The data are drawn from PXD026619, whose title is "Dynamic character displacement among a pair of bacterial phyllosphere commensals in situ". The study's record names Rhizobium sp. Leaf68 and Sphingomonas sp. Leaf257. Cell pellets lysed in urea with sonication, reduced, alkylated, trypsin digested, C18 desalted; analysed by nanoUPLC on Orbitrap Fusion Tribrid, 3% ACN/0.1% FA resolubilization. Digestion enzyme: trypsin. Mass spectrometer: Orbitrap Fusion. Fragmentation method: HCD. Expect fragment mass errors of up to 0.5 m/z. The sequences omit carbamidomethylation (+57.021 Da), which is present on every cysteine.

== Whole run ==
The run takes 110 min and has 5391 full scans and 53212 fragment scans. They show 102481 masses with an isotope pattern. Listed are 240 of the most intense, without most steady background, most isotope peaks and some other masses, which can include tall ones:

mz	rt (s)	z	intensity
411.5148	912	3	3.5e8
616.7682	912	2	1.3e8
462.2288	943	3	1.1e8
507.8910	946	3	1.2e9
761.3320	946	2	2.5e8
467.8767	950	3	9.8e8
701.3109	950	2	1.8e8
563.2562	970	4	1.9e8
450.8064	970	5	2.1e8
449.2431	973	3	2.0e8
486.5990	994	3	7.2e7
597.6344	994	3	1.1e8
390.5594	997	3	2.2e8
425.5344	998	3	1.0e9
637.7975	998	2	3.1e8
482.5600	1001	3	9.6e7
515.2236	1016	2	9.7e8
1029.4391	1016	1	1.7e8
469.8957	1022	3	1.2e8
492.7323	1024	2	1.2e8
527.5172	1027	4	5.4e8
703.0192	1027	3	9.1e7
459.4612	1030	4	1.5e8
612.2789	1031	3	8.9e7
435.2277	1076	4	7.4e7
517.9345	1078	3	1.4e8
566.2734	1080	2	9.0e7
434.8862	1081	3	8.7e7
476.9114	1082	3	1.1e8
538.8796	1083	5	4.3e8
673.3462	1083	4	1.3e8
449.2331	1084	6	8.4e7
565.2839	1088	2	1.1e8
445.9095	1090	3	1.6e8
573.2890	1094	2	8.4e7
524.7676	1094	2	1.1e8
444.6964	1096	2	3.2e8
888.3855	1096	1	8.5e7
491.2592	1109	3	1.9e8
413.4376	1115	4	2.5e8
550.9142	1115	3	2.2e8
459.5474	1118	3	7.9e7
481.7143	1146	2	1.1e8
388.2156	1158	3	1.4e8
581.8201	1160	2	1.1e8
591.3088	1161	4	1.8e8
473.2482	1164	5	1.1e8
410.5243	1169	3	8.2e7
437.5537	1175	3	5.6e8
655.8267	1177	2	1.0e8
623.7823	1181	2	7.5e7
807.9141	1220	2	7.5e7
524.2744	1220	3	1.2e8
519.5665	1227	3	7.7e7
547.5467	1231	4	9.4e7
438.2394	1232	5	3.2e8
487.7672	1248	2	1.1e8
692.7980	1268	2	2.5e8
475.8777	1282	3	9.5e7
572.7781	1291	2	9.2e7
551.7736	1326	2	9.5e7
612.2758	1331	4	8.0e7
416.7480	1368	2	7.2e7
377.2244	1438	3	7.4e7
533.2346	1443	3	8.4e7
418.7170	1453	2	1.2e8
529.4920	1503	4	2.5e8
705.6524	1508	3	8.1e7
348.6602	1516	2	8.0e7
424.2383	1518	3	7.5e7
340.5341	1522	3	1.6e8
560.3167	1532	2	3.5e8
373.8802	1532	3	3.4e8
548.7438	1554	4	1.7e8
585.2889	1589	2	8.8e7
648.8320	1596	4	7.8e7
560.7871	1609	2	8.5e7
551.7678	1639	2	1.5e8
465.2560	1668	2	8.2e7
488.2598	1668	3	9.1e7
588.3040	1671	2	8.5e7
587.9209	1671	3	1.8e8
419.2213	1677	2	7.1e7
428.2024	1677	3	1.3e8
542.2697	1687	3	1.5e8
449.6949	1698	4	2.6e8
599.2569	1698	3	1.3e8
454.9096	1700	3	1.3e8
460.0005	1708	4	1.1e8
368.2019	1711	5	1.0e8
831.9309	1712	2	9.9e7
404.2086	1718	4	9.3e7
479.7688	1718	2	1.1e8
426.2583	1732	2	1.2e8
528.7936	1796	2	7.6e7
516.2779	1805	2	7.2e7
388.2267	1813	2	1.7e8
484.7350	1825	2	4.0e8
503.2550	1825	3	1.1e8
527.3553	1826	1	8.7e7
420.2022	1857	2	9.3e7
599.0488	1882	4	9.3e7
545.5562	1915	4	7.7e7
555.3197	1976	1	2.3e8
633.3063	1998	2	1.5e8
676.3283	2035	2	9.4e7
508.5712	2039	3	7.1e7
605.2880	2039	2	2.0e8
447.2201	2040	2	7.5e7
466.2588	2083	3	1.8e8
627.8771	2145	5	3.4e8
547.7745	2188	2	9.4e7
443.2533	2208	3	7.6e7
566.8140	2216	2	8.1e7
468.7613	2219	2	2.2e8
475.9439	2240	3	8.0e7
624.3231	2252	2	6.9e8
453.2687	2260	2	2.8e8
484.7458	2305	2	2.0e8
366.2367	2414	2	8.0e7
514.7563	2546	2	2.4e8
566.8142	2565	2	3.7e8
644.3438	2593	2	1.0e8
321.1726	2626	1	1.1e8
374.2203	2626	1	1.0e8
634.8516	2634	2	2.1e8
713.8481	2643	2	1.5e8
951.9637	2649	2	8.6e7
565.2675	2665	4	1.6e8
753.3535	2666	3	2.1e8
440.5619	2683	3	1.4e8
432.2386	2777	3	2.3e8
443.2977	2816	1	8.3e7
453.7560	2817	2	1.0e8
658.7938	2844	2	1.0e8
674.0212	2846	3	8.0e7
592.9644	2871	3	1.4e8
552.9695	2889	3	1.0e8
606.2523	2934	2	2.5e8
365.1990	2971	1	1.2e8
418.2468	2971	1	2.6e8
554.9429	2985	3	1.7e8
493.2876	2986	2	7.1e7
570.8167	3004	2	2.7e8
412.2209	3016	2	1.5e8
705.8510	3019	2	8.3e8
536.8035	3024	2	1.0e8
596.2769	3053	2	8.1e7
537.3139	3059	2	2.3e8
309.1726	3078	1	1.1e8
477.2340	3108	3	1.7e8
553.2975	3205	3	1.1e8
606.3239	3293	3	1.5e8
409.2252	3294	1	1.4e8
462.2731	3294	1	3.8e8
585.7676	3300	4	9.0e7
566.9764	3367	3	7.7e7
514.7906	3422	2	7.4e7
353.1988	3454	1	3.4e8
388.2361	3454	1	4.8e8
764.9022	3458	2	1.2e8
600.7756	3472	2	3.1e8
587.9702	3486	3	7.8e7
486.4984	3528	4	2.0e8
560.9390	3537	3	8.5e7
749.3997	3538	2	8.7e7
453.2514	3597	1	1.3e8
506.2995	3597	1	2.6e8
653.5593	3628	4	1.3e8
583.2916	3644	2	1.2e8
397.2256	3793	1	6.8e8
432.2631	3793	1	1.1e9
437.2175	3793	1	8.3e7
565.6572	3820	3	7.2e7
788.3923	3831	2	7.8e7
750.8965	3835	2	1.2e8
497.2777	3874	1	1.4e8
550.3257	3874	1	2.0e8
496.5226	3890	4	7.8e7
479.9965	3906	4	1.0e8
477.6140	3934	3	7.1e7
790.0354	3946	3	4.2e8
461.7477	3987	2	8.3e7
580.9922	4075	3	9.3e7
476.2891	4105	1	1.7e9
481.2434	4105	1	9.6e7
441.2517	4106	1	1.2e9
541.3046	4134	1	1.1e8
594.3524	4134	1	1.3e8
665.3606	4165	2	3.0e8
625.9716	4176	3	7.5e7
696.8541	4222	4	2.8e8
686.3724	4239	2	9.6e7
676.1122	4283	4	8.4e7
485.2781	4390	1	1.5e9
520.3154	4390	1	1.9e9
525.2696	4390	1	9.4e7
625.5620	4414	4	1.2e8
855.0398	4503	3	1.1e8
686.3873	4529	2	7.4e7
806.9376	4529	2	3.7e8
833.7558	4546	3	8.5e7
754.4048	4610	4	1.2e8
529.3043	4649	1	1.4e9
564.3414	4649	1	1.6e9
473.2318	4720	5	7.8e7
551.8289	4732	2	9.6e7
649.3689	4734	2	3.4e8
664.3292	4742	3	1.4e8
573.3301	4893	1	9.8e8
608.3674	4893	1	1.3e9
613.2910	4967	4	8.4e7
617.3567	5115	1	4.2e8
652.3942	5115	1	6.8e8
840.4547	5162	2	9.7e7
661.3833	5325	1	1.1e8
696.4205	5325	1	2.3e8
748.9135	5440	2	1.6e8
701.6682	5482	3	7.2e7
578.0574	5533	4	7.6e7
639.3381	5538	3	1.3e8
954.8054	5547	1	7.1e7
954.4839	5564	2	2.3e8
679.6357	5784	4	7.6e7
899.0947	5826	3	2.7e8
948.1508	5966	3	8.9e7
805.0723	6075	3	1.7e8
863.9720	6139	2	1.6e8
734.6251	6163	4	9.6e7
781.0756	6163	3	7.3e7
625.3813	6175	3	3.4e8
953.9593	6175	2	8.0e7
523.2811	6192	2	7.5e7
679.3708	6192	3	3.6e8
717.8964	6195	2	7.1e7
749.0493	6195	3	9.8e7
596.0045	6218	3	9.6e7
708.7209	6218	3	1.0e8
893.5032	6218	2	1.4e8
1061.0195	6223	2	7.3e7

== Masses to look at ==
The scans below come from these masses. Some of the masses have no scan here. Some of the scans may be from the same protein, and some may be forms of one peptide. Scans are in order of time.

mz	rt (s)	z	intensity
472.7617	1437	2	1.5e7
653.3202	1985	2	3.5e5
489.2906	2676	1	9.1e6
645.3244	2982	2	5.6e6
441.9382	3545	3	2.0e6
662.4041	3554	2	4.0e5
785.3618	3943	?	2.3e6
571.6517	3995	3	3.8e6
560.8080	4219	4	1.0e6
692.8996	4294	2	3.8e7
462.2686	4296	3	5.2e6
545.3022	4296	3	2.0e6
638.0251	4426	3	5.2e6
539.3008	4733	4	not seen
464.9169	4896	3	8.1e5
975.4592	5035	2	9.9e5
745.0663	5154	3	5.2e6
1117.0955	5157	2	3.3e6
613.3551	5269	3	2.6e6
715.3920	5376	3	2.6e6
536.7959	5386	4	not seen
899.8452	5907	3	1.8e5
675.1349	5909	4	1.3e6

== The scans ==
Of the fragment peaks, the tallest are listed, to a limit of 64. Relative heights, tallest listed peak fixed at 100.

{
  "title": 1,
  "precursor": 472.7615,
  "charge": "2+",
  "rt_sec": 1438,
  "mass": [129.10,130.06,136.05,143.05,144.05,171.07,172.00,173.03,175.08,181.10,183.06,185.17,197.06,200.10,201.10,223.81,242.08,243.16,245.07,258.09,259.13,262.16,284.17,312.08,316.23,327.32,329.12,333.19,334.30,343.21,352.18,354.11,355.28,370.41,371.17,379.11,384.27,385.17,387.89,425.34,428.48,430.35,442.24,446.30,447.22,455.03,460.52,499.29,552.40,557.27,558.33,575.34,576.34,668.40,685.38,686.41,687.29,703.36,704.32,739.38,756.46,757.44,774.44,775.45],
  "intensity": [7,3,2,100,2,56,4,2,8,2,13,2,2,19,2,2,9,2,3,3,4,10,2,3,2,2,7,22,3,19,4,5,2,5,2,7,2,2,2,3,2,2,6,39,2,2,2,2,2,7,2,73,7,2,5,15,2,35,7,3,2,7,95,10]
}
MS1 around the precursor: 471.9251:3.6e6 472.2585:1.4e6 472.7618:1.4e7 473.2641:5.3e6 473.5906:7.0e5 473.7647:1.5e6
Assignment: AVAQELASR - almost certain
From: 3-oxoacyl-[acyl-carrier-protein] reductase (fabG, A0ABU5LPN9, Sphingomonas sanguinis)
Peak annotations:
| m/z | ion |
|---|---|
| 143.05 | a2 |
| 171.07 | b2 |
| 175.08 | y1 |
| 242.08 | b3 |
| 245.07 | y2-NH3 |
| 262.16 | y2 |
| 333.19 | y3 |
| 343.21 | y6-H2O 2+ |
| 446.30 | y4 |
| 447.22 | y4 isotope |
| 499.29 | b5 |
| 557.27 | y5-H2O |
| 575.34 | y5 |
| 576.34 | y5 isotope |
| 685.38 | y6-H2O |
| 686.41 | y6-NH3 |
| 687.29 | y6-NH3 isotope |
| 703.36 | y6 |
| 704.32 | y6 isotope |
| 757.44 | y7-NH3 |
| 774.44 | y7 |
| 775.45 | y7 isotope |

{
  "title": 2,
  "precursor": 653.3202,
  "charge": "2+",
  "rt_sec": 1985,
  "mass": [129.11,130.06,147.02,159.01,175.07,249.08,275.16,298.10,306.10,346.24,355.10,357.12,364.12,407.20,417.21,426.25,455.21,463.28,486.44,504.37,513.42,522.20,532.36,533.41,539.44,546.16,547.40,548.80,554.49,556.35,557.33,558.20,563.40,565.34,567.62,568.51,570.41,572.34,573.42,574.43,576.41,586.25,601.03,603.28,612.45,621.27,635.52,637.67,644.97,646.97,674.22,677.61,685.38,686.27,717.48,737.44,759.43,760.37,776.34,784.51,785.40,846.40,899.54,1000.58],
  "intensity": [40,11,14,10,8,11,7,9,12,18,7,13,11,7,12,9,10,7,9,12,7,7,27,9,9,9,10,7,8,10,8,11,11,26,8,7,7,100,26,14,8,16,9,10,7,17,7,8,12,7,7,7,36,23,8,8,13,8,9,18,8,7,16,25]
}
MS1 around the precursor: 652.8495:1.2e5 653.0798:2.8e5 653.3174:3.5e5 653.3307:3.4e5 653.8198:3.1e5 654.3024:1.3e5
Assignment: SAM(+15.99)TDVLPEAQK - almost certain
From: 3-oxoacyl-[acyl-carrier-protein] reductase (fabG, A0ABU5LPN9, Sphingomonas sanguinis)
Peak annotations:
| m/z | ion |
|---|---|
| 129.11 | y1-H2O |
| 147.02 | y1 |
| 159.01 | b2 |
| 275.16 | y2 |
| 306.10 | b3 |
| 346.24 | y3 |
| 407.20 | b4 |
| 522.20 | b5 |
| 572.34 | y5 |
| 573.42 | y5 isotope |
| 603.28 | b6-H2O |
| 621.27 | b6 |
| 685.38 | y6 |
| 784.51 | y7 |
| 785.40 | y7 isotope |
| 899.54 | y8 |
| 1000.58 | y9 |

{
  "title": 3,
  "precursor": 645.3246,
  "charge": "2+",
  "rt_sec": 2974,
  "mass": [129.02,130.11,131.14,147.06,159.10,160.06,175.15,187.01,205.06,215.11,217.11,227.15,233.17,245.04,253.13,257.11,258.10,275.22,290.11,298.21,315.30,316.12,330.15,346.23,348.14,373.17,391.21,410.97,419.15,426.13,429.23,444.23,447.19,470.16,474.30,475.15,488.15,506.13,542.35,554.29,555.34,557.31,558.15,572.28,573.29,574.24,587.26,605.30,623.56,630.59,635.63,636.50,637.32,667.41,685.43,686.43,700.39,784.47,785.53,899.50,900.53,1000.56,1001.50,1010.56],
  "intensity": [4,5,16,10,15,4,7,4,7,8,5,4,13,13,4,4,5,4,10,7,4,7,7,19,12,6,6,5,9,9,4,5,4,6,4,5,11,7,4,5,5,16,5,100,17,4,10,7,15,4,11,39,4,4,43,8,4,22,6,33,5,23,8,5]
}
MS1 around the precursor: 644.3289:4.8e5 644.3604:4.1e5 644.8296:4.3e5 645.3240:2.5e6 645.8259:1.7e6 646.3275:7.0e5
Against scan 2, the neutral mass is about 15.99 Da lighter. Recurring here: that scan's y1, y2, y3, y5, y6, y7, y8 and y9. Shifted by that mass: that scan's b3 to 290.11, b4 to 391.21, b5 to 506.13, b6 to 605.30.
Assignment: SAMTDVLPEAQK - almost certain
From: 3-oxoacyl-[acyl-carrier-protein] reductase (fabG, A0ABU5LPN9, Sphingomonas sanguinis)
Peak annotations:
| m/z | ion |
|---|---|
| 130.11 | y1-NH3 |
| 131.14 | a2 |
| 147.06 | y1 |
| 159.10 | b2 |
| 257.11 | y2-H2O |
| 258.10 | y2-NH3 |
| 275.22 | y2 |
| 290.11 | b3 |
| 346.23 | y3 |
| 373.17 | b4-H2O |
| 391.21 | b4 |
| 475.15 | y4 |
| 488.15 | b5-H2O |
| 506.13 | b5 |
| 554.29 | y5-H2O |
| 557.31 | y10-H2O 2+ |
| 572.28 | y5 |
| 573.29 | y5 isotope |
| 587.26 | b6-H2O |
| 605.30 | b6 |
| 636.50 | precursor-H2O 2+ |
| 667.41 | y6-H2O |
| 685.43 | y6 |
| 686.43 | y6 isotope |
| 700.39 | b7-H2O |
| 784.47 | y7 |
| 785.53 | y7 isotope |
| 899.50 | y8 |
| 900.53 | y8 isotope |
| 1000.56 | y9 |
| 1001.50 | y9 isotope |

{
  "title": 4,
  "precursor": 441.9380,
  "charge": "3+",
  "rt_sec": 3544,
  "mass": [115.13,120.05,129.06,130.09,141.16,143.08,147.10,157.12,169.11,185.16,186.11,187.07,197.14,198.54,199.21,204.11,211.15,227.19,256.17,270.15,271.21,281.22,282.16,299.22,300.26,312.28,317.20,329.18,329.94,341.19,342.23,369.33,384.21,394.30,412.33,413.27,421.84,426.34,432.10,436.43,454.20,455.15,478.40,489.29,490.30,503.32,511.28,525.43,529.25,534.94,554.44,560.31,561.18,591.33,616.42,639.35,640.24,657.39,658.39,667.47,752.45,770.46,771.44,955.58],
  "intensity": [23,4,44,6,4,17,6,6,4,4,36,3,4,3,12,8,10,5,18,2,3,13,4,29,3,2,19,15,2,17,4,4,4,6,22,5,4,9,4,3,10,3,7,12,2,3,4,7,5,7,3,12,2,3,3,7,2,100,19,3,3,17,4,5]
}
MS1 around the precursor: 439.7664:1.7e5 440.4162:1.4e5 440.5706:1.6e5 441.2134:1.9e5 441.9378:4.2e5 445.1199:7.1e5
Assignment: AALLGKIPAGDLGK - almost certain
From: 3-oxoacyl-[acyl-carrier-protein] reductase (fabG, A0ABU5LPN9, Sphingomonas sanguinis)
Peak annotations:
| m/z | ion |
|---|---|
| 115.13 | a2 |
| 129.06 | y1-H2O |
| 143.08 | b2 |
| 147.10 | y1 |
| 186.11 | y2-H2O |
| 204.11 | y2 |
| 256.17 | b3 |
| 299.22 | y3-H2O |
| 317.20 | y3 |
| 329.18 | y7 2+ |
| 341.19 | a4 |
| 369.33 | b4 |
| 426.34 | b5 |
| 478.40 | y10 2+ |
| 489.29 | y5 |
| 490.30 | y5 isotope |
| 534.94 | y11 2+ |
| 554.44 | b6 |
| 560.31 | y6 |
| 561.18 | y6 isotope |
| 591.33 | y12 2+ |
| 657.39 | y7 |
| 658.39 | y7 isotope |
| 667.47 | b7 |
| 752.45 | y8-H2O |
| 770.46 | y8 |
| 771.44 | y8 isotope |
| 955.58 | y10 |

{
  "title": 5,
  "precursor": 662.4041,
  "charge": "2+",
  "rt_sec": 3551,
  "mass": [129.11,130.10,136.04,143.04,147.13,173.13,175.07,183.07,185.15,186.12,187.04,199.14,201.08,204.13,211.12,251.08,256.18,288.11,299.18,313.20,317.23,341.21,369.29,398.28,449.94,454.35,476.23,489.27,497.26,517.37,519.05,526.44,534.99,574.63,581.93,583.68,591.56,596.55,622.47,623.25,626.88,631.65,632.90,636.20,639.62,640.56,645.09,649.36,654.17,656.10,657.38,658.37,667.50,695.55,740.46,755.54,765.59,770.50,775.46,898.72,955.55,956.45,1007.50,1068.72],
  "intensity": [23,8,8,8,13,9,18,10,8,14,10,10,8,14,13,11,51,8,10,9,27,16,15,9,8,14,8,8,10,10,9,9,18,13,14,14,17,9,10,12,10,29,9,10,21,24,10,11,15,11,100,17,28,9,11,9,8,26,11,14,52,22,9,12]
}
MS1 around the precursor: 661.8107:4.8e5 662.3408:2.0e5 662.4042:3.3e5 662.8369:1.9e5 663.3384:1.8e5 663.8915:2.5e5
Same neutral mass as scan 4, at another charge and at about the same time. Recurring here: that scan's y2, y3, y5, y7, y8, y10, y11 2+ and y12 2+.
Assignment: AALLGKIPAGDLGK - almost certain
From: 3-oxoacyl-[acyl-carrier-protein] reductase (fabG, A0ABU5LPN9, Sphingomonas sanguinis)
Peak annotations:
| m/z | ion |
|---|---|
| 129.11 | y1-H2O |
| 143.04 | b2 |
| 147.13 | y1 |
| 186.12 | y2-H2O |
| 204.13 | y2 |
| 256.18 | b3 |
| 299.18 | y3-H2O |
| 317.23 | y3 |
| 341.21 | a4 |
| 369.29 | b4 |
| 398.28 | a5 |
| 449.94 | y9 2+ |
| 489.27 | y5 |
| 526.44 | a6 |
| 534.99 | y11 2+ |
| 591.56 | y12 2+ |
| 626.88 | y13 2+ |
| 649.36 | b7-H2O |
| 657.38 | y7 |
| 658.37 | y7 isotope |
| 667.50 | b7 |
| 770.50 | y8 |
| 955.55 | y10 |
| 956.45 | y10 isotope |
| 1068.72 | y11 |

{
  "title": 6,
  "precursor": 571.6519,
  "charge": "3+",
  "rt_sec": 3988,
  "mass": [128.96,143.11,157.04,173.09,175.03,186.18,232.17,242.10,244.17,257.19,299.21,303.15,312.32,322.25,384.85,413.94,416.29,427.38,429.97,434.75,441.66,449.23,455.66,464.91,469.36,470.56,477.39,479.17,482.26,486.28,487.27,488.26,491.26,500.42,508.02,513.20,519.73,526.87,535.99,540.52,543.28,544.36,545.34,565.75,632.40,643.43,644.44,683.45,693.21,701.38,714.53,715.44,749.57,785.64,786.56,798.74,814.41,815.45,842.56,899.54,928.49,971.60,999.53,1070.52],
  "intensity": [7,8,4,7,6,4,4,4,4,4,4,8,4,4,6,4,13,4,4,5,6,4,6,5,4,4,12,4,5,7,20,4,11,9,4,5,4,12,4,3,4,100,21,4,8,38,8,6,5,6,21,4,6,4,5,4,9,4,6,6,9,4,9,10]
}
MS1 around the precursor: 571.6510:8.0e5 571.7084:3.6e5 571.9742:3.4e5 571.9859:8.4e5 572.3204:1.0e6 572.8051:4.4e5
Assignment: GDRTLGTLGGAAVGALAGR - almost certain
From: 17 kDa surface antigen (N4G62_15530, A0ABU5LU32, Sphingomonas sanguinis)
Peak annotations:
| m/z | ion |
|---|---|
| 173.09 | b2 |
| 232.17 | y2 |
| 244.17 | y5 2+ |
| 303.15 | y3 |
| 322.25 | y7 2+ |
| 416.29 | y4 |
| 464.91 | b10 2+ |
| 487.27 | y5 |
| 488.26 | y5 isotope |
| 491.26 | b11-H2O 2+ |
| 500.42 | b11 2+ |
| 526.87 | b12-H2O 2+ |
| 535.99 | b12 2+ |
| 543.28 | b5 |
| 544.36 | y6 |
| 545.34 | y6 isotope |
| 643.43 | y7 |
| 644.44 | y7 isotope |
| 701.38 | b7 |
| 714.53 | y8 |
| 715.44 | y8 isotope |
| 814.41 | b8 |
| 815.45 | b8 isotope |
| 842.56 | y10 |
| 899.54 | y11 |
| 928.49 | b10 |
| 999.53 | b11 |
| 1070.52 | b12 |

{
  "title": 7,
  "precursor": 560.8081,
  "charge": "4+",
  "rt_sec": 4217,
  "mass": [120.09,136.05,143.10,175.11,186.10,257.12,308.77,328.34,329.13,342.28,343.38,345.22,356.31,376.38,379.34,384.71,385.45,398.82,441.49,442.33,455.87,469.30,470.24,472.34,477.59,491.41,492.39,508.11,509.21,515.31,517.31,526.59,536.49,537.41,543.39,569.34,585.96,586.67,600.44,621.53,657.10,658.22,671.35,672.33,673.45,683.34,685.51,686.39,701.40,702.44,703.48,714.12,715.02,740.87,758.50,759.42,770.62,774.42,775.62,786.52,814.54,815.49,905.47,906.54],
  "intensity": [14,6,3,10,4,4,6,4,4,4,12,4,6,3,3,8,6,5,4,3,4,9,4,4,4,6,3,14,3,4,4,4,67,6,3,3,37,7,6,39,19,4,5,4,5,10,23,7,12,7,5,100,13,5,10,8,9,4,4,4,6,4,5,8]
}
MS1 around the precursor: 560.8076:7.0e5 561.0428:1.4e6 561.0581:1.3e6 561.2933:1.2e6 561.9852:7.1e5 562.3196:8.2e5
Compared with scan 6, this peptide measures about 527.27 Da heavier. Recurring here: scan 6's b5, b7 and b8. Moved by the same mass, divided by the ion's charge: scan 6's y7 2+ to 585.96 (y11 2+ here).
Assignment: GDRTLGTLGGAAVGALAGREIER - almost certain
From: 17 kDa surface antigen (N4G62_15530, A0ABU5LU32, Sphingomonas sanguinis)
Peak annotations:
| m/z | ion |
|---|---|
| 175.11 | y1 |
| 329.13 | b3 |
| 508.11 | y9 2+ or y16-H2O 3+ |
| 543.39 | b5 |
| 585.96 | y11 2+ |
| 600.44 | b6 |
| 621.53 | y12 2+ |
| 657.10 | y13 2+ |
| 683.34 | b7-H2O |
| 685.51 | y14 2+ |
| 701.40 | b7 |
| 714.12 | y15 2+ |
| 770.62 | y16 2+ |
| 814.54 | b8 |

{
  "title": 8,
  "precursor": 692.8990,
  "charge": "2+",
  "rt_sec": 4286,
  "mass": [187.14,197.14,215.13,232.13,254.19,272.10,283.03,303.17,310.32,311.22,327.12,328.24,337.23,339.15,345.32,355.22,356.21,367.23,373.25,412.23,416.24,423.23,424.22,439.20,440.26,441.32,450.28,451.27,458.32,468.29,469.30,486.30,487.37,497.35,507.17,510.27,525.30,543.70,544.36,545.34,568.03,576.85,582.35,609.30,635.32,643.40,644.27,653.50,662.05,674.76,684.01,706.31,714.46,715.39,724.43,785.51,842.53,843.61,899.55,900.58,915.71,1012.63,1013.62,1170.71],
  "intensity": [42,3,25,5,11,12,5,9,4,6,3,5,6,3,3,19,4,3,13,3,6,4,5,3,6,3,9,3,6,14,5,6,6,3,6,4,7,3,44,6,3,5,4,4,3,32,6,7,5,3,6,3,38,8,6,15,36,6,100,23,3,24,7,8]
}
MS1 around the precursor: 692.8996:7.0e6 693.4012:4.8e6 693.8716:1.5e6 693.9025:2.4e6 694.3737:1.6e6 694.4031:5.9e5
Relative to scan 6, this peptide measures about 328.15 Da lighter. The peaks in common include scan 6's y3, y4, y5, y6, y7, y8, y10 and y11. Moved by the same mass: that scan's b5 to 215.13 (b2 here), b7 to 373.25 (b4 here), b8 to 486.30 (b5 here).
Assignment: TLGTLGGAAVGALAGR - almost certain
From: 17 kDa surface antigen (N4G62_15530, A0ABU5LU32, Sphingomonas sanguinis)
Peak annotations:
| m/z | ion |
|---|---|
| 187.14 | a2 |
| 197.14 | b2-H2O |
| 215.13 | b2 |
| 232.13 | y2 |
| 254.19 | b3-H2O |
| 272.10 | b3 |
| 303.17 | y3 |
| 345.32 | a4 |
| 355.22 | b4-H2O |
| 373.25 | b4 |
| 416.24 | y4 |
| 450.28 | y11 2+ |
| 458.32 | a5 |
| 468.29 | b5-H2O |
| 486.30 | b5 |
| 487.37 | y5 |
| 525.30 | b6-H2O |
| 544.36 | y6 |
| 545.34 | y6 isotope |
| 582.35 | b7-H2O |
| 643.40 | y7 |
| 644.27 | y7 isotope |
| 684.01 | precursor-H2O 2+ |
| 714.46 | y8 |
| 715.39 | y8 isotope |
| 724.43 | b9-H2O |
| 785.51 | y9 |
| 842.53 | y10 |
| 843.61 | y10 isotope |
| 899.55 | y11 |
| 900.58 | y11 isotope |
| 1012.63 | y12 |
| 1013.62 | y12 isotope |
| 1170.71 | y14 |

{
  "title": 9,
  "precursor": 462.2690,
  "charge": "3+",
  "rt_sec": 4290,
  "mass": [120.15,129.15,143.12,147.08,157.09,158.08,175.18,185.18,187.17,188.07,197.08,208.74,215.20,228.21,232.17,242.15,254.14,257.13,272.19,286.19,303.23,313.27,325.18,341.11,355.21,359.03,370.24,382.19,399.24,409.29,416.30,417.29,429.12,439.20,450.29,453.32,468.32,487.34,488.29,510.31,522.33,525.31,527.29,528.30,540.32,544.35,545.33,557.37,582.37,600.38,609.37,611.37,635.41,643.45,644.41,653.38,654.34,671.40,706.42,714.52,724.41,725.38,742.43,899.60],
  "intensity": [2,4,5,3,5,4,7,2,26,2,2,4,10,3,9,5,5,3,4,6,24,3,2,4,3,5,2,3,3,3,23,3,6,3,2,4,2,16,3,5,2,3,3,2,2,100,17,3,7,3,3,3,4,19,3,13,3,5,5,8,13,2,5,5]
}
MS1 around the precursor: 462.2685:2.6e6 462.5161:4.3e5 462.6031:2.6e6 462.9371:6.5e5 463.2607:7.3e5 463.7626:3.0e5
Same neutral mass as scan 8, in a different charge state and at about the same time. The peaks in common include that scan's y2, y3, y4, y5, y6, y7, y8 and y11.
Assignment: TLGTLGGAAVGALAGR - almost certain
From: 17 kDa surface antigen (N4G62_15530, A0ABU5LU32, Sphingomonas sanguinis)
Peak annotations:
| m/z | ion |
|---|---|
| 175.18 | y1 |
| 187.17 | a2 |
| 215.20 | b2 |
| 232.17 | y2 |
| 272.19 | b3 |
| 286.19 | y3-NH3 |
| 303.23 | y3 |
| 355.21 | b4-H2O |
| 399.24 | y4-NH3 |
| 416.30 | y4 |
| 417.29 | y4 isotope |
| 468.32 | b5-H2O |
| 487.34 | y5 |
| 488.29 | y5 isotope |
| 525.31 | b6-H2O |
| 527.29 | y6-NH3 |
| 544.35 | y6 |
| 545.33 | y6 isotope |
| 557.37 | y13 2+ |
| 582.37 | b7-H2O |
| 600.38 | b7 |
| 643.45 | y7 |
| 644.41 | y7 isotope |
| 653.38 | b8-H2O |
| 654.34 | b8-H2O isotope |
| 671.40 | b8 |
| 714.52 | y8 |
| 724.41 | b9-H2O |
| 725.38 | b9-H2O isotope |
| 742.43 | b9 |
| 899.60 | y11 |

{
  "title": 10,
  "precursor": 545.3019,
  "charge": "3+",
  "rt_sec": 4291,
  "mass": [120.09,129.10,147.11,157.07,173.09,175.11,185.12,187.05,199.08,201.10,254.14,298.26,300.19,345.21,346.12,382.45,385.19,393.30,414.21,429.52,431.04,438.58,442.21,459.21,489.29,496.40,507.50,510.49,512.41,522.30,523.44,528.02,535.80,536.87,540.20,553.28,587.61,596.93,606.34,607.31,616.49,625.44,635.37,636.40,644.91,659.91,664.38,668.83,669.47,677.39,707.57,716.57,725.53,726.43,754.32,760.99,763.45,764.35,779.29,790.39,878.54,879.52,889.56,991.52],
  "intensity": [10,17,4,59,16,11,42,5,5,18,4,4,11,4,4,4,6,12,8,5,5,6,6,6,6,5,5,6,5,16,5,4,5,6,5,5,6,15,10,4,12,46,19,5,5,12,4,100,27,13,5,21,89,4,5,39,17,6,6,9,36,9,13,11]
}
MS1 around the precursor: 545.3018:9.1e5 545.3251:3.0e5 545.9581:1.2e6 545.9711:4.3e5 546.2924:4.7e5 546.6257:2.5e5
Assignment: LALSGSNIDKLEAFR - almost certain
From: 3-oxoacyl-[acyl-carrier-protein] reductase (fabG, A0ABU5LPN9, Sphingomonas sanguinis)
Peak annotations:
| m/z | ion |
|---|---|
| 120.09 | imm(F) |
| 157.07 | y1-H2O or a2 |
| 175.11 | y1 |
| 185.12 | b2 |
| 298.26 | b3 |
| 385.19 | b4 |
| 393.30 | y3 |
| 442.21 | b5 |
| 496.40 | y8 2+ |
| 522.30 | y4 |
| 523.44 | y4 isotope |
| 553.28 | y9 2+ |
| 596.93 | y10 2+ |
| 616.49 | y11-H2O 2+ |
| 625.44 | y11 2+ |
| 635.37 | y5 |
| 636.40 | y5 isotope |
| 659.91 | y12-H2O 2+ |
| 668.83 | y12 2+ |
| 716.57 | y13-H2O 2+ |
| 725.53 | y13 2+ |
| 760.99 | y14 2+ |
| 763.45 | y6 |
| 764.35 | y6 isotope |
| 878.54 | y7 |
| 879.52 | y7 isotope |
| 991.52 | y8 |

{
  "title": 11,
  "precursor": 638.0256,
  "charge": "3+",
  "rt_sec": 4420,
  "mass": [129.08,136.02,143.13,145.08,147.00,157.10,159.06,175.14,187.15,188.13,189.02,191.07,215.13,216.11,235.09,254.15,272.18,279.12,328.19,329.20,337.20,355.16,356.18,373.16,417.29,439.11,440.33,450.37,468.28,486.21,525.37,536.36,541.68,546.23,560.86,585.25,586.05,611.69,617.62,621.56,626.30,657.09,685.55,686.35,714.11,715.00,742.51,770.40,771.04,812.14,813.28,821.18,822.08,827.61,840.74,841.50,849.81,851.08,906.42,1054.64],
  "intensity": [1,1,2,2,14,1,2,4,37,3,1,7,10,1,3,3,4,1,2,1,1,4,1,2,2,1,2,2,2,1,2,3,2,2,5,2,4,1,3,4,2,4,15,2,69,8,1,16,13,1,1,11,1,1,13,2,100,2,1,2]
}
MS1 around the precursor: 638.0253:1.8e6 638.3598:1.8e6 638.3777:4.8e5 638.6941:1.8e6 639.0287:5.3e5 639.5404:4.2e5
Against scan 7, the neutral mass is about 328.15 Da lighter. The peaks in common include scan 7's y1, y11 2+, y12 2+, y13 2+, y14 2+, y15 2+ and y16 2+. Moved by the same mass: that scan's b5 to 215.13 (b2 here), b6 to 272.18 (b3 here), b7 to 373.16 (b4 here).
Assignment: TLGTLGGAAVGALAGREIER - almost certain
From: 17 kDa surface antigen (N4G62_15530, A0ABU5LU32, Sphingomonas sanguinis)
Peak annotations:
| m/z | ion |
|---|---|
| 175.14 | y1 |
| 187.15 | a2 |
| 215.13 | b2 |
| 254.15 | b3-H2O |
| 272.18 | b3 |
| 355.16 | b4-H2O |
| 356.18 | b4-H2O isotope |
| 373.16 | b4 |
| 468.28 | b5-H2O |
| 536.36 | y10 2+ |
| 586.05 | y11 2+ |
| 621.56 | y12 2+ |
| 657.09 | y13 2+ |
| 685.55 | y14 2+ |
| 714.11 | y15 2+ |
| 770.40 | y16 2+ |
| 821.18 | y17 2+ |
| 840.74 | y18-H2O 2+ |
| 849.81 | y18 2+ |

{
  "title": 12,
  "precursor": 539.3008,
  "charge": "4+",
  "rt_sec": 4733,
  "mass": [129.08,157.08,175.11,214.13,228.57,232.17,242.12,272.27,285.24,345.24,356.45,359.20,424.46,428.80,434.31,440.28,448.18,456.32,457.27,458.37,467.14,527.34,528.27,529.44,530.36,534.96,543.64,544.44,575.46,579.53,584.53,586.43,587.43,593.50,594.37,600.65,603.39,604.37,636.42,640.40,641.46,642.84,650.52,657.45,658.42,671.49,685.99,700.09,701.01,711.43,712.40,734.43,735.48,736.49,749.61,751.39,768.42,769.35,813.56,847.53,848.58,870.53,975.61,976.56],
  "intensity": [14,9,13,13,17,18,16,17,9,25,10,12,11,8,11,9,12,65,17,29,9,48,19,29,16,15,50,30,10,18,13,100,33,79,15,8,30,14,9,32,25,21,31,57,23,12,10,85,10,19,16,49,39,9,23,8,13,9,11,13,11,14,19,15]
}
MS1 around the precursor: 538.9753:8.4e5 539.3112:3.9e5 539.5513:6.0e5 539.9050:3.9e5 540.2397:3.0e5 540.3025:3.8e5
Assignment: CRKPDGTTGLVVGGVAGALLGR - almost certain
From: 17 kDa surface antigen (N4G62_15530, A0ABU5LU32, Sphingomonas sanguinis)
Peak annotations:
| m/z | ion |
|---|---|
| 175.11 | y1 |
| 232.17 | y2 |
| 345.24 | y3 |
| 458.37 | y4 |
| 529.44 | y5 |
| 584.53 | b11-H2O 2+ |
| 586.43 | y6 |
| 587.43 | y6 isotope |
| 593.50 | b11 2+ |
| 640.40 | y7-NH3 or b5-NH3 |
| 642.84 | b12 2+ |
| 657.45 | y7 |
| 658.42 | y7 isotope |
| 671.49 | b13 2+ |
| 700.09 | b14 2+ |
| 749.61 | y17 2+ or b15 2+ |
| 813.56 | y9 |
| 870.53 | y10 |

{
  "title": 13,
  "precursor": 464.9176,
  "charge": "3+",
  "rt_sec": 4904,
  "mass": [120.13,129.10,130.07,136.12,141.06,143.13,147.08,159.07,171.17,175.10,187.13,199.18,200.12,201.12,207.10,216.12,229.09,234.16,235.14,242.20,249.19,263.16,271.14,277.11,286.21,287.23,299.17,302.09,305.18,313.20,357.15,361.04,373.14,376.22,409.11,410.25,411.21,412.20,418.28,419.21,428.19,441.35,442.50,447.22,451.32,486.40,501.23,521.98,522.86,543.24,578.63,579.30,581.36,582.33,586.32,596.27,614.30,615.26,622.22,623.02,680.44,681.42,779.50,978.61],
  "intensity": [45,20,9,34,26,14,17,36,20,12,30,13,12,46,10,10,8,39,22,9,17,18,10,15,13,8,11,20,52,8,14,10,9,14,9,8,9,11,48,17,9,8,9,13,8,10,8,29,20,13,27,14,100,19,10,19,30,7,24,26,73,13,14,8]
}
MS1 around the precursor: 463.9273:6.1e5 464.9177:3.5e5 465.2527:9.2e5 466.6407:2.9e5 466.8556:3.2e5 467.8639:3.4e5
Assignment: GEDIGAAVVYLASK - almost certain
From: 3-oxoacyl-[acyl-carrier-protein] reductase (fabG, A0ABU5LPN9, Sphingomonas sanguinis)
Peak annotations:
| m/z | ion |
|---|---|
| 129.10 | y1-H2O |
| 136.12 | imm(Y) |
| 147.08 | y1 |
| 159.07 | a2 |
| 187.13 | b2 |
| 216.12 | y2-H2O |
| 234.16 | y2 |
| 302.09 | b3 |
| 305.18 | y3 |
| 357.15 | b8 2+ |
| 418.28 | y4 |
| 419.21 | y4 isotope |
| 543.24 | b6 |
| 581.36 | y5 |
| 582.33 | y5 isotope |
| 596.27 | b7-H2O |
| 614.30 | b7 |
| 615.26 | b7 isotope |
| 680.44 | y6 |
| 681.42 | y6 isotope |
| 779.50 | y7 |
| 978.61 | y10 |

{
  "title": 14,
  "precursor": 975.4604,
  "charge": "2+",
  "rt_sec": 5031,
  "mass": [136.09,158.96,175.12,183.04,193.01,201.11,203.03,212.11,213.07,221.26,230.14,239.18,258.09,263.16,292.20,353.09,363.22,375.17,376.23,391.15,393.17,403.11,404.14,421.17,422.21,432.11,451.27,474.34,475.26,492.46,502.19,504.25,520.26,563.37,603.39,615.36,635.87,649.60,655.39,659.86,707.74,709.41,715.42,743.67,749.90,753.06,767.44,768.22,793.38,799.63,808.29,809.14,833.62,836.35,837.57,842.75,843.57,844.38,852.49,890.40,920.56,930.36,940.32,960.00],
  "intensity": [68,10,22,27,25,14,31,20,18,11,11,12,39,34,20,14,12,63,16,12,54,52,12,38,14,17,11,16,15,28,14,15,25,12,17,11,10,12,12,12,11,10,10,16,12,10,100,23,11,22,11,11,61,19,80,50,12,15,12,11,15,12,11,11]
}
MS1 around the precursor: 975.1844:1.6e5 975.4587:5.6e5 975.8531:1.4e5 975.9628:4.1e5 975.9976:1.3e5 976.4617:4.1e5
Assignment: EAGYVTGQTLHVN(+0.98)GGMAML - highly likely
From: 3-oxoacyl-[acyl-carrier-protein] reductase (fabG, A0ABU5LPN9, Sphingomonas sanguinis)
Peak annotations:
| m/z | ion |
|---|---|
| 136.09 | imm(Y) |
| 183.04 | b2-H2O |
| 201.11 | b2 |
| 230.14 | a3 |
| 258.09 | b3 |
| 263.16 | y2 |
| 393.17 | a4 |
| 403.11 | b4-H2O |
| 404.14 | b4-H2O isotope |
| 421.17 | b4 |
| 422.21 | b4 isotope |
| 502.19 | b5-H2O |
| 504.25 | y5-H2O |
| 520.26 | b5 |
| 603.39 | b6-H2O |
| 793.38 | y8 |
| 890.40 | b9-NH3 |
| 930.36 | y9 |

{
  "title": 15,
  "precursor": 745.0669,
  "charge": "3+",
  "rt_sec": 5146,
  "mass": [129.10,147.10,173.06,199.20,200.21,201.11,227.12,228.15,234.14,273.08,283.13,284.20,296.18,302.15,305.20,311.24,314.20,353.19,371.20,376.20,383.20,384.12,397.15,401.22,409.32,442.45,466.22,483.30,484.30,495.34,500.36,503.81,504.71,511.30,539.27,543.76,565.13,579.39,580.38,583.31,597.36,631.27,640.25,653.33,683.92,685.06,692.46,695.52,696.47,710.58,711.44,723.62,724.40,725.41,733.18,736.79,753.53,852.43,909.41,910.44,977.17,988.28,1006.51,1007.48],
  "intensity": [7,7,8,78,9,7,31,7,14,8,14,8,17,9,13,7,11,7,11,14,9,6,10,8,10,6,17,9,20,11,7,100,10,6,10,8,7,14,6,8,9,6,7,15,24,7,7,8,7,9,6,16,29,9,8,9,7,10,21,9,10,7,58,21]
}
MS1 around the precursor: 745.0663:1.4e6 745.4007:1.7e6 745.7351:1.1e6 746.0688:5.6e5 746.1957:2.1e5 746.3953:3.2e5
Assignment: IISITSIVGATGNPGQANYAASK - almost certain
From: 3-oxoacyl-[acyl-carrier-protein] reductase (fabG, A0ABU5LPN9, Sphingomonas sanguinis)
Peak annotations:
| m/z | ion |
|---|---|
| 129.10 | y1-H2O |
| 147.10 | y1 |
| 199.20 | a2 |
| 227.12 | b2 |
| 234.14 | y2 |
| 296.18 | b3-H2O |
| 305.20 | y3 |
| 314.20 | b3 |
| 376.20 | y4 |
| 409.32 | b4-H2O |
| 500.36 | a5 |
| 503.81 | y10 2+ |
| 539.27 | y5 |
| 597.36 | b6-H2O |
| 640.25 | y13 2+ |
| 653.33 | y6 |
| 724.40 | y7 |
| 725.41 | y7 isotope |
| 753.53 | y16 2+ |
| 852.43 | y8 |
| 909.41 | y9 |
| 910.44 | y9 isotope |
| 1006.51 | y10 |
| 1007.48 | y10 isotope |

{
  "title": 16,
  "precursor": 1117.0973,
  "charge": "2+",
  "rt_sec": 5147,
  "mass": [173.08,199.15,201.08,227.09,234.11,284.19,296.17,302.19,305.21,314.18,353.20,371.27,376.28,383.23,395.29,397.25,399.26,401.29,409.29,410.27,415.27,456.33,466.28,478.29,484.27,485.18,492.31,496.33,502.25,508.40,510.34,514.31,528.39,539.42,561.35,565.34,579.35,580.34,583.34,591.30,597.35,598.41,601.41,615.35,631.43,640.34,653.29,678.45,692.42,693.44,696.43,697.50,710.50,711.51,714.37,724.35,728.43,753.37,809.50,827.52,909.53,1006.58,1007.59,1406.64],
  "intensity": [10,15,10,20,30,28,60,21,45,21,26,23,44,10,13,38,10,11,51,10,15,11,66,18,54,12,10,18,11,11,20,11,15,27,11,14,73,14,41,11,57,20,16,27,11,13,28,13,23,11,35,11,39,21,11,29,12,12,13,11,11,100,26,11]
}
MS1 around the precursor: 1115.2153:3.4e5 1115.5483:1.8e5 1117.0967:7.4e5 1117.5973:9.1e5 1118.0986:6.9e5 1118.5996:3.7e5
The same neutral mass as scan 15, in a different charge state and at about the same time. Shared peaks include scan 15's y3, y4, y5, y6, y7, y9, y10 and y16 2+.
Assignment: IISITSIVGATGNPGQANYAASK - almost certain
From: 3-oxoacyl-[acyl-carrier-protein] reductase (fabG, A0ABU5LPN9, Sphingomonas sanguinis)
Peak annotations:
| m/z | ion |
|---|---|
| 199.15 | a2 |
| 227.09 | b2 |
| 234.11 | y2 |
| 296.17 | b3-H2O |
| 305.21 | y3 |
| 314.18 | b3 |
| 376.28 | y4 |
| 399.26 | a4 |
| 409.29 | b4-H2O |
| 410.27 | b4-H2O isotope |
| 510.34 | b5-H2O |
| 528.39 | b5 |
| 539.42 | y5 |
| 597.35 | b6-H2O |
| 598.41 | b6-H2O isotope |
| 615.35 | b6 |
| 653.29 | y6 |
| 710.50 | b7-H2O |
| 711.51 | b7-H2O isotope |
| 724.35 | y7 |
| 728.43 | b7 |
| 753.37 | y16 2+ |
| 809.50 | b8-H2O |
| 827.52 | b8 |
| 909.53 | y9 |
| 1006.58 | y10 |
| 1007.59 | y10 isotope |
| 1406.64 | y15 |

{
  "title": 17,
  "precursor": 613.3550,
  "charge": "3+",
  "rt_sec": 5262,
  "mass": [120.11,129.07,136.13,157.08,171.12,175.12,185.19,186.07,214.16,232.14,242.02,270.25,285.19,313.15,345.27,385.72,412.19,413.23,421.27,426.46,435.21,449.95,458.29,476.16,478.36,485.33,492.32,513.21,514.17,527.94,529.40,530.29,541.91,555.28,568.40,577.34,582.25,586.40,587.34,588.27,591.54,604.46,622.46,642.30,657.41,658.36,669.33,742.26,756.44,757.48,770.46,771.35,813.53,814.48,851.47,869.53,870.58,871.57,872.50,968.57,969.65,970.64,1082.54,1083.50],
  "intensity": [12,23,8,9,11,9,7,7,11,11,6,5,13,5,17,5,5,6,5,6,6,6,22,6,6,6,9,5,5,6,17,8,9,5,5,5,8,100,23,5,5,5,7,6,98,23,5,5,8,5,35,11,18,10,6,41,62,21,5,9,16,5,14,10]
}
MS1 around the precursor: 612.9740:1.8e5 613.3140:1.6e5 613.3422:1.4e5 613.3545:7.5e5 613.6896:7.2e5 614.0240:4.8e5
Against scan 12, the neutral mass is about 316.13 Da lighter. Shared peaks include scan 12's y2, y3, y4, y5, y6, y7, y9 and y10. Shifted by that mass, divided by the ion's charge: scan 12's b14 2+ to 541.91 (b12 2+ here).
Assignment: KPDGTTGLVVGGVAGALLGR - almost certain
From: 17 kDa surface antigen (N4G62_15530, A0ABU5LU32, Sphingomonas sanguinis)
Peak annotations:
| m/z | ion |
|---|---|
| 157.08 | y1-H2O |
| 171.12 | b3 2+ |
| 175.12 | y1 |
| 214.16 | y2-H2O |
| 232.14 | y2 |
| 313.15 | a3 |
| 345.27 | y3 |
| 385.72 | b8 2+ |
| 458.29 | y4 |
| 529.40 | y5 |
| 541.91 | b12 2+ |
| 568.40 | y6-H2O |
| 586.40 | y6 |
| 587.34 | y6 isotope |
| 657.41 | y7 |
| 658.36 | y7 isotope |
| 756.44 | y8 |
| 757.48 | y8 isotope |
| 770.46 | b8 |
| 771.35 | b8 isotope |
| 813.53 | y9 |
| 814.48 | y9 isotope |
| 851.47 | b9-H2O |
| 869.53 | b9 |
| 870.58 | y10 |
| 871.57 | y10 isotope |
| 968.57 | b10 |
| 969.65 | y11 |
| 970.64 | y11 isotope |
| 1082.54 | b12 |
| 1083.50 | b12 isotope |

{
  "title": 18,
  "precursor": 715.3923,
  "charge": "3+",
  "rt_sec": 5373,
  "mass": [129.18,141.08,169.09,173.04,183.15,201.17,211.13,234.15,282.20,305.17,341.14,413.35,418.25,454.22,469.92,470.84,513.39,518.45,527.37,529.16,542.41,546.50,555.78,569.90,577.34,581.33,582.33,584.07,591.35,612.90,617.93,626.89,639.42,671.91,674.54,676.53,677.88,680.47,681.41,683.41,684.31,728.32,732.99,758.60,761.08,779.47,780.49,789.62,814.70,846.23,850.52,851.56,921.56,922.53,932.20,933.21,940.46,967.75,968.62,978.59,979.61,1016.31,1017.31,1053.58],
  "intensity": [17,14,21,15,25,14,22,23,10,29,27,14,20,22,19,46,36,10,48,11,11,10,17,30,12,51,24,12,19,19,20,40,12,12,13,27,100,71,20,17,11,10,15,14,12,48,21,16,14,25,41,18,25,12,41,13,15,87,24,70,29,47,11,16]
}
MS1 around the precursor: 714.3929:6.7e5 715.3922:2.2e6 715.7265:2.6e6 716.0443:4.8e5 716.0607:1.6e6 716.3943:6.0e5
Compared with scan 13, this peptide measures about 751.42 Da heavier. Recurring here: scan 13's y2, y3, y4, y5, y6, y7 and y10. Shifted by that mass, divided by the ion's charge: that scan's b3 to 1053.58 (b11 here), b8 2+ to 732.99 (b16 2+ here).
Assignment: IPAGDLGKGEDIGAAVVYLASK - almost certain
From: 3-oxoacyl-[acyl-carrier-protein] reductase (fabG, A0ABU5LPN9, Sphingomonas sanguinis)
Peak annotations:
| m/z | ion |
|---|---|
| 183.15 | a2 |
| 211.13 | b2 |
| 234.15 | y2 |
| 282.20 | b3 |
| 305.17 | y3 |
| 418.25 | y4 |
| 454.22 | b5 |
| 469.92 | b10 2+ |
| 518.45 | b11-H2O 2+ |
| 527.37 | b11 2+ |
| 546.50 | y11 2+ |
| 581.33 | y5 |
| 582.33 | y5 isotope |
| 584.07 | b12 2+ |
| 674.54 | b15-H2O 2+ |
| 677.88 | y21 3+ |
| 680.47 | y6 |
| 681.41 | y6 isotope |
| 683.41 | b15 2+ |
| 732.99 | b16 2+ |
| 761.08 | y15 2+ |
| 779.47 | y7 |
| 780.49 | y7 isotope |
| 789.62 | y16 2+ |
| 846.23 | y17 2+ |
| 850.52 | y8 |
| 851.56 | y8 isotope |
| 921.56 | y9 |
| 922.53 | y9 isotope |
| 932.20 | y19 2+ |
| 967.75 | y20 2+ |
| 978.59 | y10 |
| 979.61 | y10 isotope |
| 1016.31 | y21 2+ |
| 1053.58 | b11 |

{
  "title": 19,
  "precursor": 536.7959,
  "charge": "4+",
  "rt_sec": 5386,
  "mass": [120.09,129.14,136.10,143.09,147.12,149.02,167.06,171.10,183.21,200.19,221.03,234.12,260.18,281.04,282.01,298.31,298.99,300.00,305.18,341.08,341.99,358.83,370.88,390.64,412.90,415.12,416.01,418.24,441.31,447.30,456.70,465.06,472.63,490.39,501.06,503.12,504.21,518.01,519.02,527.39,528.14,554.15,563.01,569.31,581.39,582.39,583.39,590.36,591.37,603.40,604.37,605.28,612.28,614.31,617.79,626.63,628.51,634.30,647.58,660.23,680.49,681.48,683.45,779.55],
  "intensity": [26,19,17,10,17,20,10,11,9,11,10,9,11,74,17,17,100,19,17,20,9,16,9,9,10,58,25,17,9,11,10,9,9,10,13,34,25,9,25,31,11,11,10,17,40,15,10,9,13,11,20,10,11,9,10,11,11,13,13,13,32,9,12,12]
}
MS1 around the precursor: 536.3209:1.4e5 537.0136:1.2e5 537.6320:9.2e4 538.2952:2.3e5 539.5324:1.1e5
The same neutral mass as scan 18, at another charge and at about the same time. Shared peaks include scan 18's b11 2+, b15 2+, y2, y3, y4, y5, y6 and y7.
Assignment: IPAGDLGKGEDIGAAVVYLASK - almost certain
From: 3-oxoacyl-[acyl-carrier-protein] reductase (fabG, A0ABU5LPN9, Sphingomonas sanguinis)
Peak annotations:
| m/z | ion |
|---|---|
| 129.14 | y1-H2O |
| 136.10 | imm(Y) |
| 147.12 | y1 |
| 234.12 | y2 |
| 305.18 | y3 |
| 418.24 | y4 |
| 527.39 | b11 2+ |
| 581.39 | y5 |
| 582.39 | y5 isotope |
| 612.28 | b13 2+ |
| 680.49 | y6 |
| 681.48 | y6 isotope |
| 683.45 | b15 2+ |
| 779.55 | y7 |

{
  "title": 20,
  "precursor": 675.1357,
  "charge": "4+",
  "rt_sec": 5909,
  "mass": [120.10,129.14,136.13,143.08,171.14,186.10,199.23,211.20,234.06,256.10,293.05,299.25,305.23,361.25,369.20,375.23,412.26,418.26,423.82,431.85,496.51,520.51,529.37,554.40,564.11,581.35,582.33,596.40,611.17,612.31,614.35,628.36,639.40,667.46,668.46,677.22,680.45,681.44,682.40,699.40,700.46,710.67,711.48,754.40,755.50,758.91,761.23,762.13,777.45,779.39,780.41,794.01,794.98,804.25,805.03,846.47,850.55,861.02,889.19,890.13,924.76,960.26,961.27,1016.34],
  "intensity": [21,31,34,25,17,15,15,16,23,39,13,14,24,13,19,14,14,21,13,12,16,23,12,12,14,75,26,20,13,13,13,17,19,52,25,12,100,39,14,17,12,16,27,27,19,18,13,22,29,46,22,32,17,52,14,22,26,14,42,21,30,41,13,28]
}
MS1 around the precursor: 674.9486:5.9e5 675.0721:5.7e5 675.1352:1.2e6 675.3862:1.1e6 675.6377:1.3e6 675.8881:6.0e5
Against scan 18, the neutral mass is about 553.36 Da heavier. Shared peaks include that scan's y2, y3, y4, y5, y6, y7, y8 and y21 2+. Shifted by that mass, divided by the ion's charge: scan 18's b11 2+ to 804.25 (b17 2+ here), b15 2+ to 960.26 (b21 2+ here).
Assignment: AALLGKIPAGDLGKGEDIGAAVVYLASK - almost certain
From: 3-oxoacyl-[acyl-carrier-protein] reductase (fabG, A0ABU5LPN9, Sphingomonas sanguinis)
Peak annotations:
| m/z | ion |
|---|---|
| 129.14 | y1-H2O |
| 136.13 | imm(Y) |
| 143.08 | b2 |
| 234.06 | y2 |
| 256.10 | b3 |
| 305.23 | y3 |
| 369.20 | b4 |
| 418.26 | y4 |
| 554.40 | b6 |
| 581.35 | y5 |
| 582.33 | y5 isotope |
| 667.46 | b7 |
| 668.46 | b7 isotope |
| 680.45 | y6 |
| 681.44 | y6 isotope |
| 777.45 | y24 3+ |
| 779.39 | y7 |
| 780.41 | y7 isotope |
| 804.25 | b17 2+ |
| 850.55 | y8 |
| 889.19 | b19 2+ |
| 924.76 | b20 2+ |
| 960.26 | b21 2+ |
| 1016.34 | y21 2+ |

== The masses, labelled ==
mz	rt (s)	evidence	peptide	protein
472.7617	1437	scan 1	AVAQELASR	fabG
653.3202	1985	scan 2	SAM(+15.99)TDVLPEAQK	fabG
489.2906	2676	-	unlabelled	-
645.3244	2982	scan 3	SAMTDVLPEAQK	fabG
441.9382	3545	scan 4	AALLGKIPAGDLGK	fabG
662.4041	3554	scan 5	AALLGKIPAGDLGK	fabG
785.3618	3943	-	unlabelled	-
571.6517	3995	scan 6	GDRTLGTLGGAAVGALAGR	17 kDa surface antigen (A0ABU5LU32)
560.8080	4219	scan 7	GDRTLGTLGGAAVGALAGREIER	17 kDa surface antigen (A0ABU5LU32)
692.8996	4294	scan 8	TLGTLGGAAVGALAGR	17 kDa surface antigen (A0ABU5LU32)
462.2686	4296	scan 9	TLGTLGGAAVGALAGR	17 kDa surface antigen (A0ABU5LU32)
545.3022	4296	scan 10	LALSGSNIDKLEAFR	fabG
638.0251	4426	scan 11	TLGTLGGAAVGALAGREIER	17 kDa surface antigen (A0ABU5LU32)
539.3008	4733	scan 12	CRKPDGTTGLVVGGVAGALLGR	17 kDa surface antigen (A0ABU5LU32)
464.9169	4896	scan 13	GEDIGAAVVYLASK	fabG
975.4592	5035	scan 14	EAGYVTGQTLHVN(+0.98)GGMAML	fabG
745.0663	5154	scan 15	IISITSIVGATGNPGQANYAASK	fabG
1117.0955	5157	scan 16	IISITSIVGATGNPGQANYAASK	fabG
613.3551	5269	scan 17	KPDGTTGLVVGGVAGALLGR	17 kDa surface antigen (A0ABU5LU32)
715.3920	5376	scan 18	IPAGDLGKGEDIGAAVVYLASK	fabG
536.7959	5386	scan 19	IPAGDLGKGEDIGAAVVYLASK	fabG
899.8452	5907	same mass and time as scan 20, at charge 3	AALLGKIPAGDLGKGEDIGAAVVYLASK	fabG
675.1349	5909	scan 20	AALLGKIPAGDLGKGEDIGAAVVYLASK	fabG

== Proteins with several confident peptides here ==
- Scans 1, 2, 3, 4, 5, 10, 13, 14, 15, 16, 18, 19 and 20: 9 peptides of 3-oxoacyl-[acyl-carrier-protein] reductase (fabG, A0ABU5LPN9, Sphingomonas sanguinis). These scans cover residues 33-47, 135-157, 166-174 and 188-246 of its 246 residues.
- Scans 6, 7, 8, 9, 11, 12 and 17: 6 peptides of 17 kDa surface antigen (N4G62_15530, A0ABU5LU32, Sphingomonas sanguinis). These scans cover residues 45-66 and 72-94 of its 102 residues.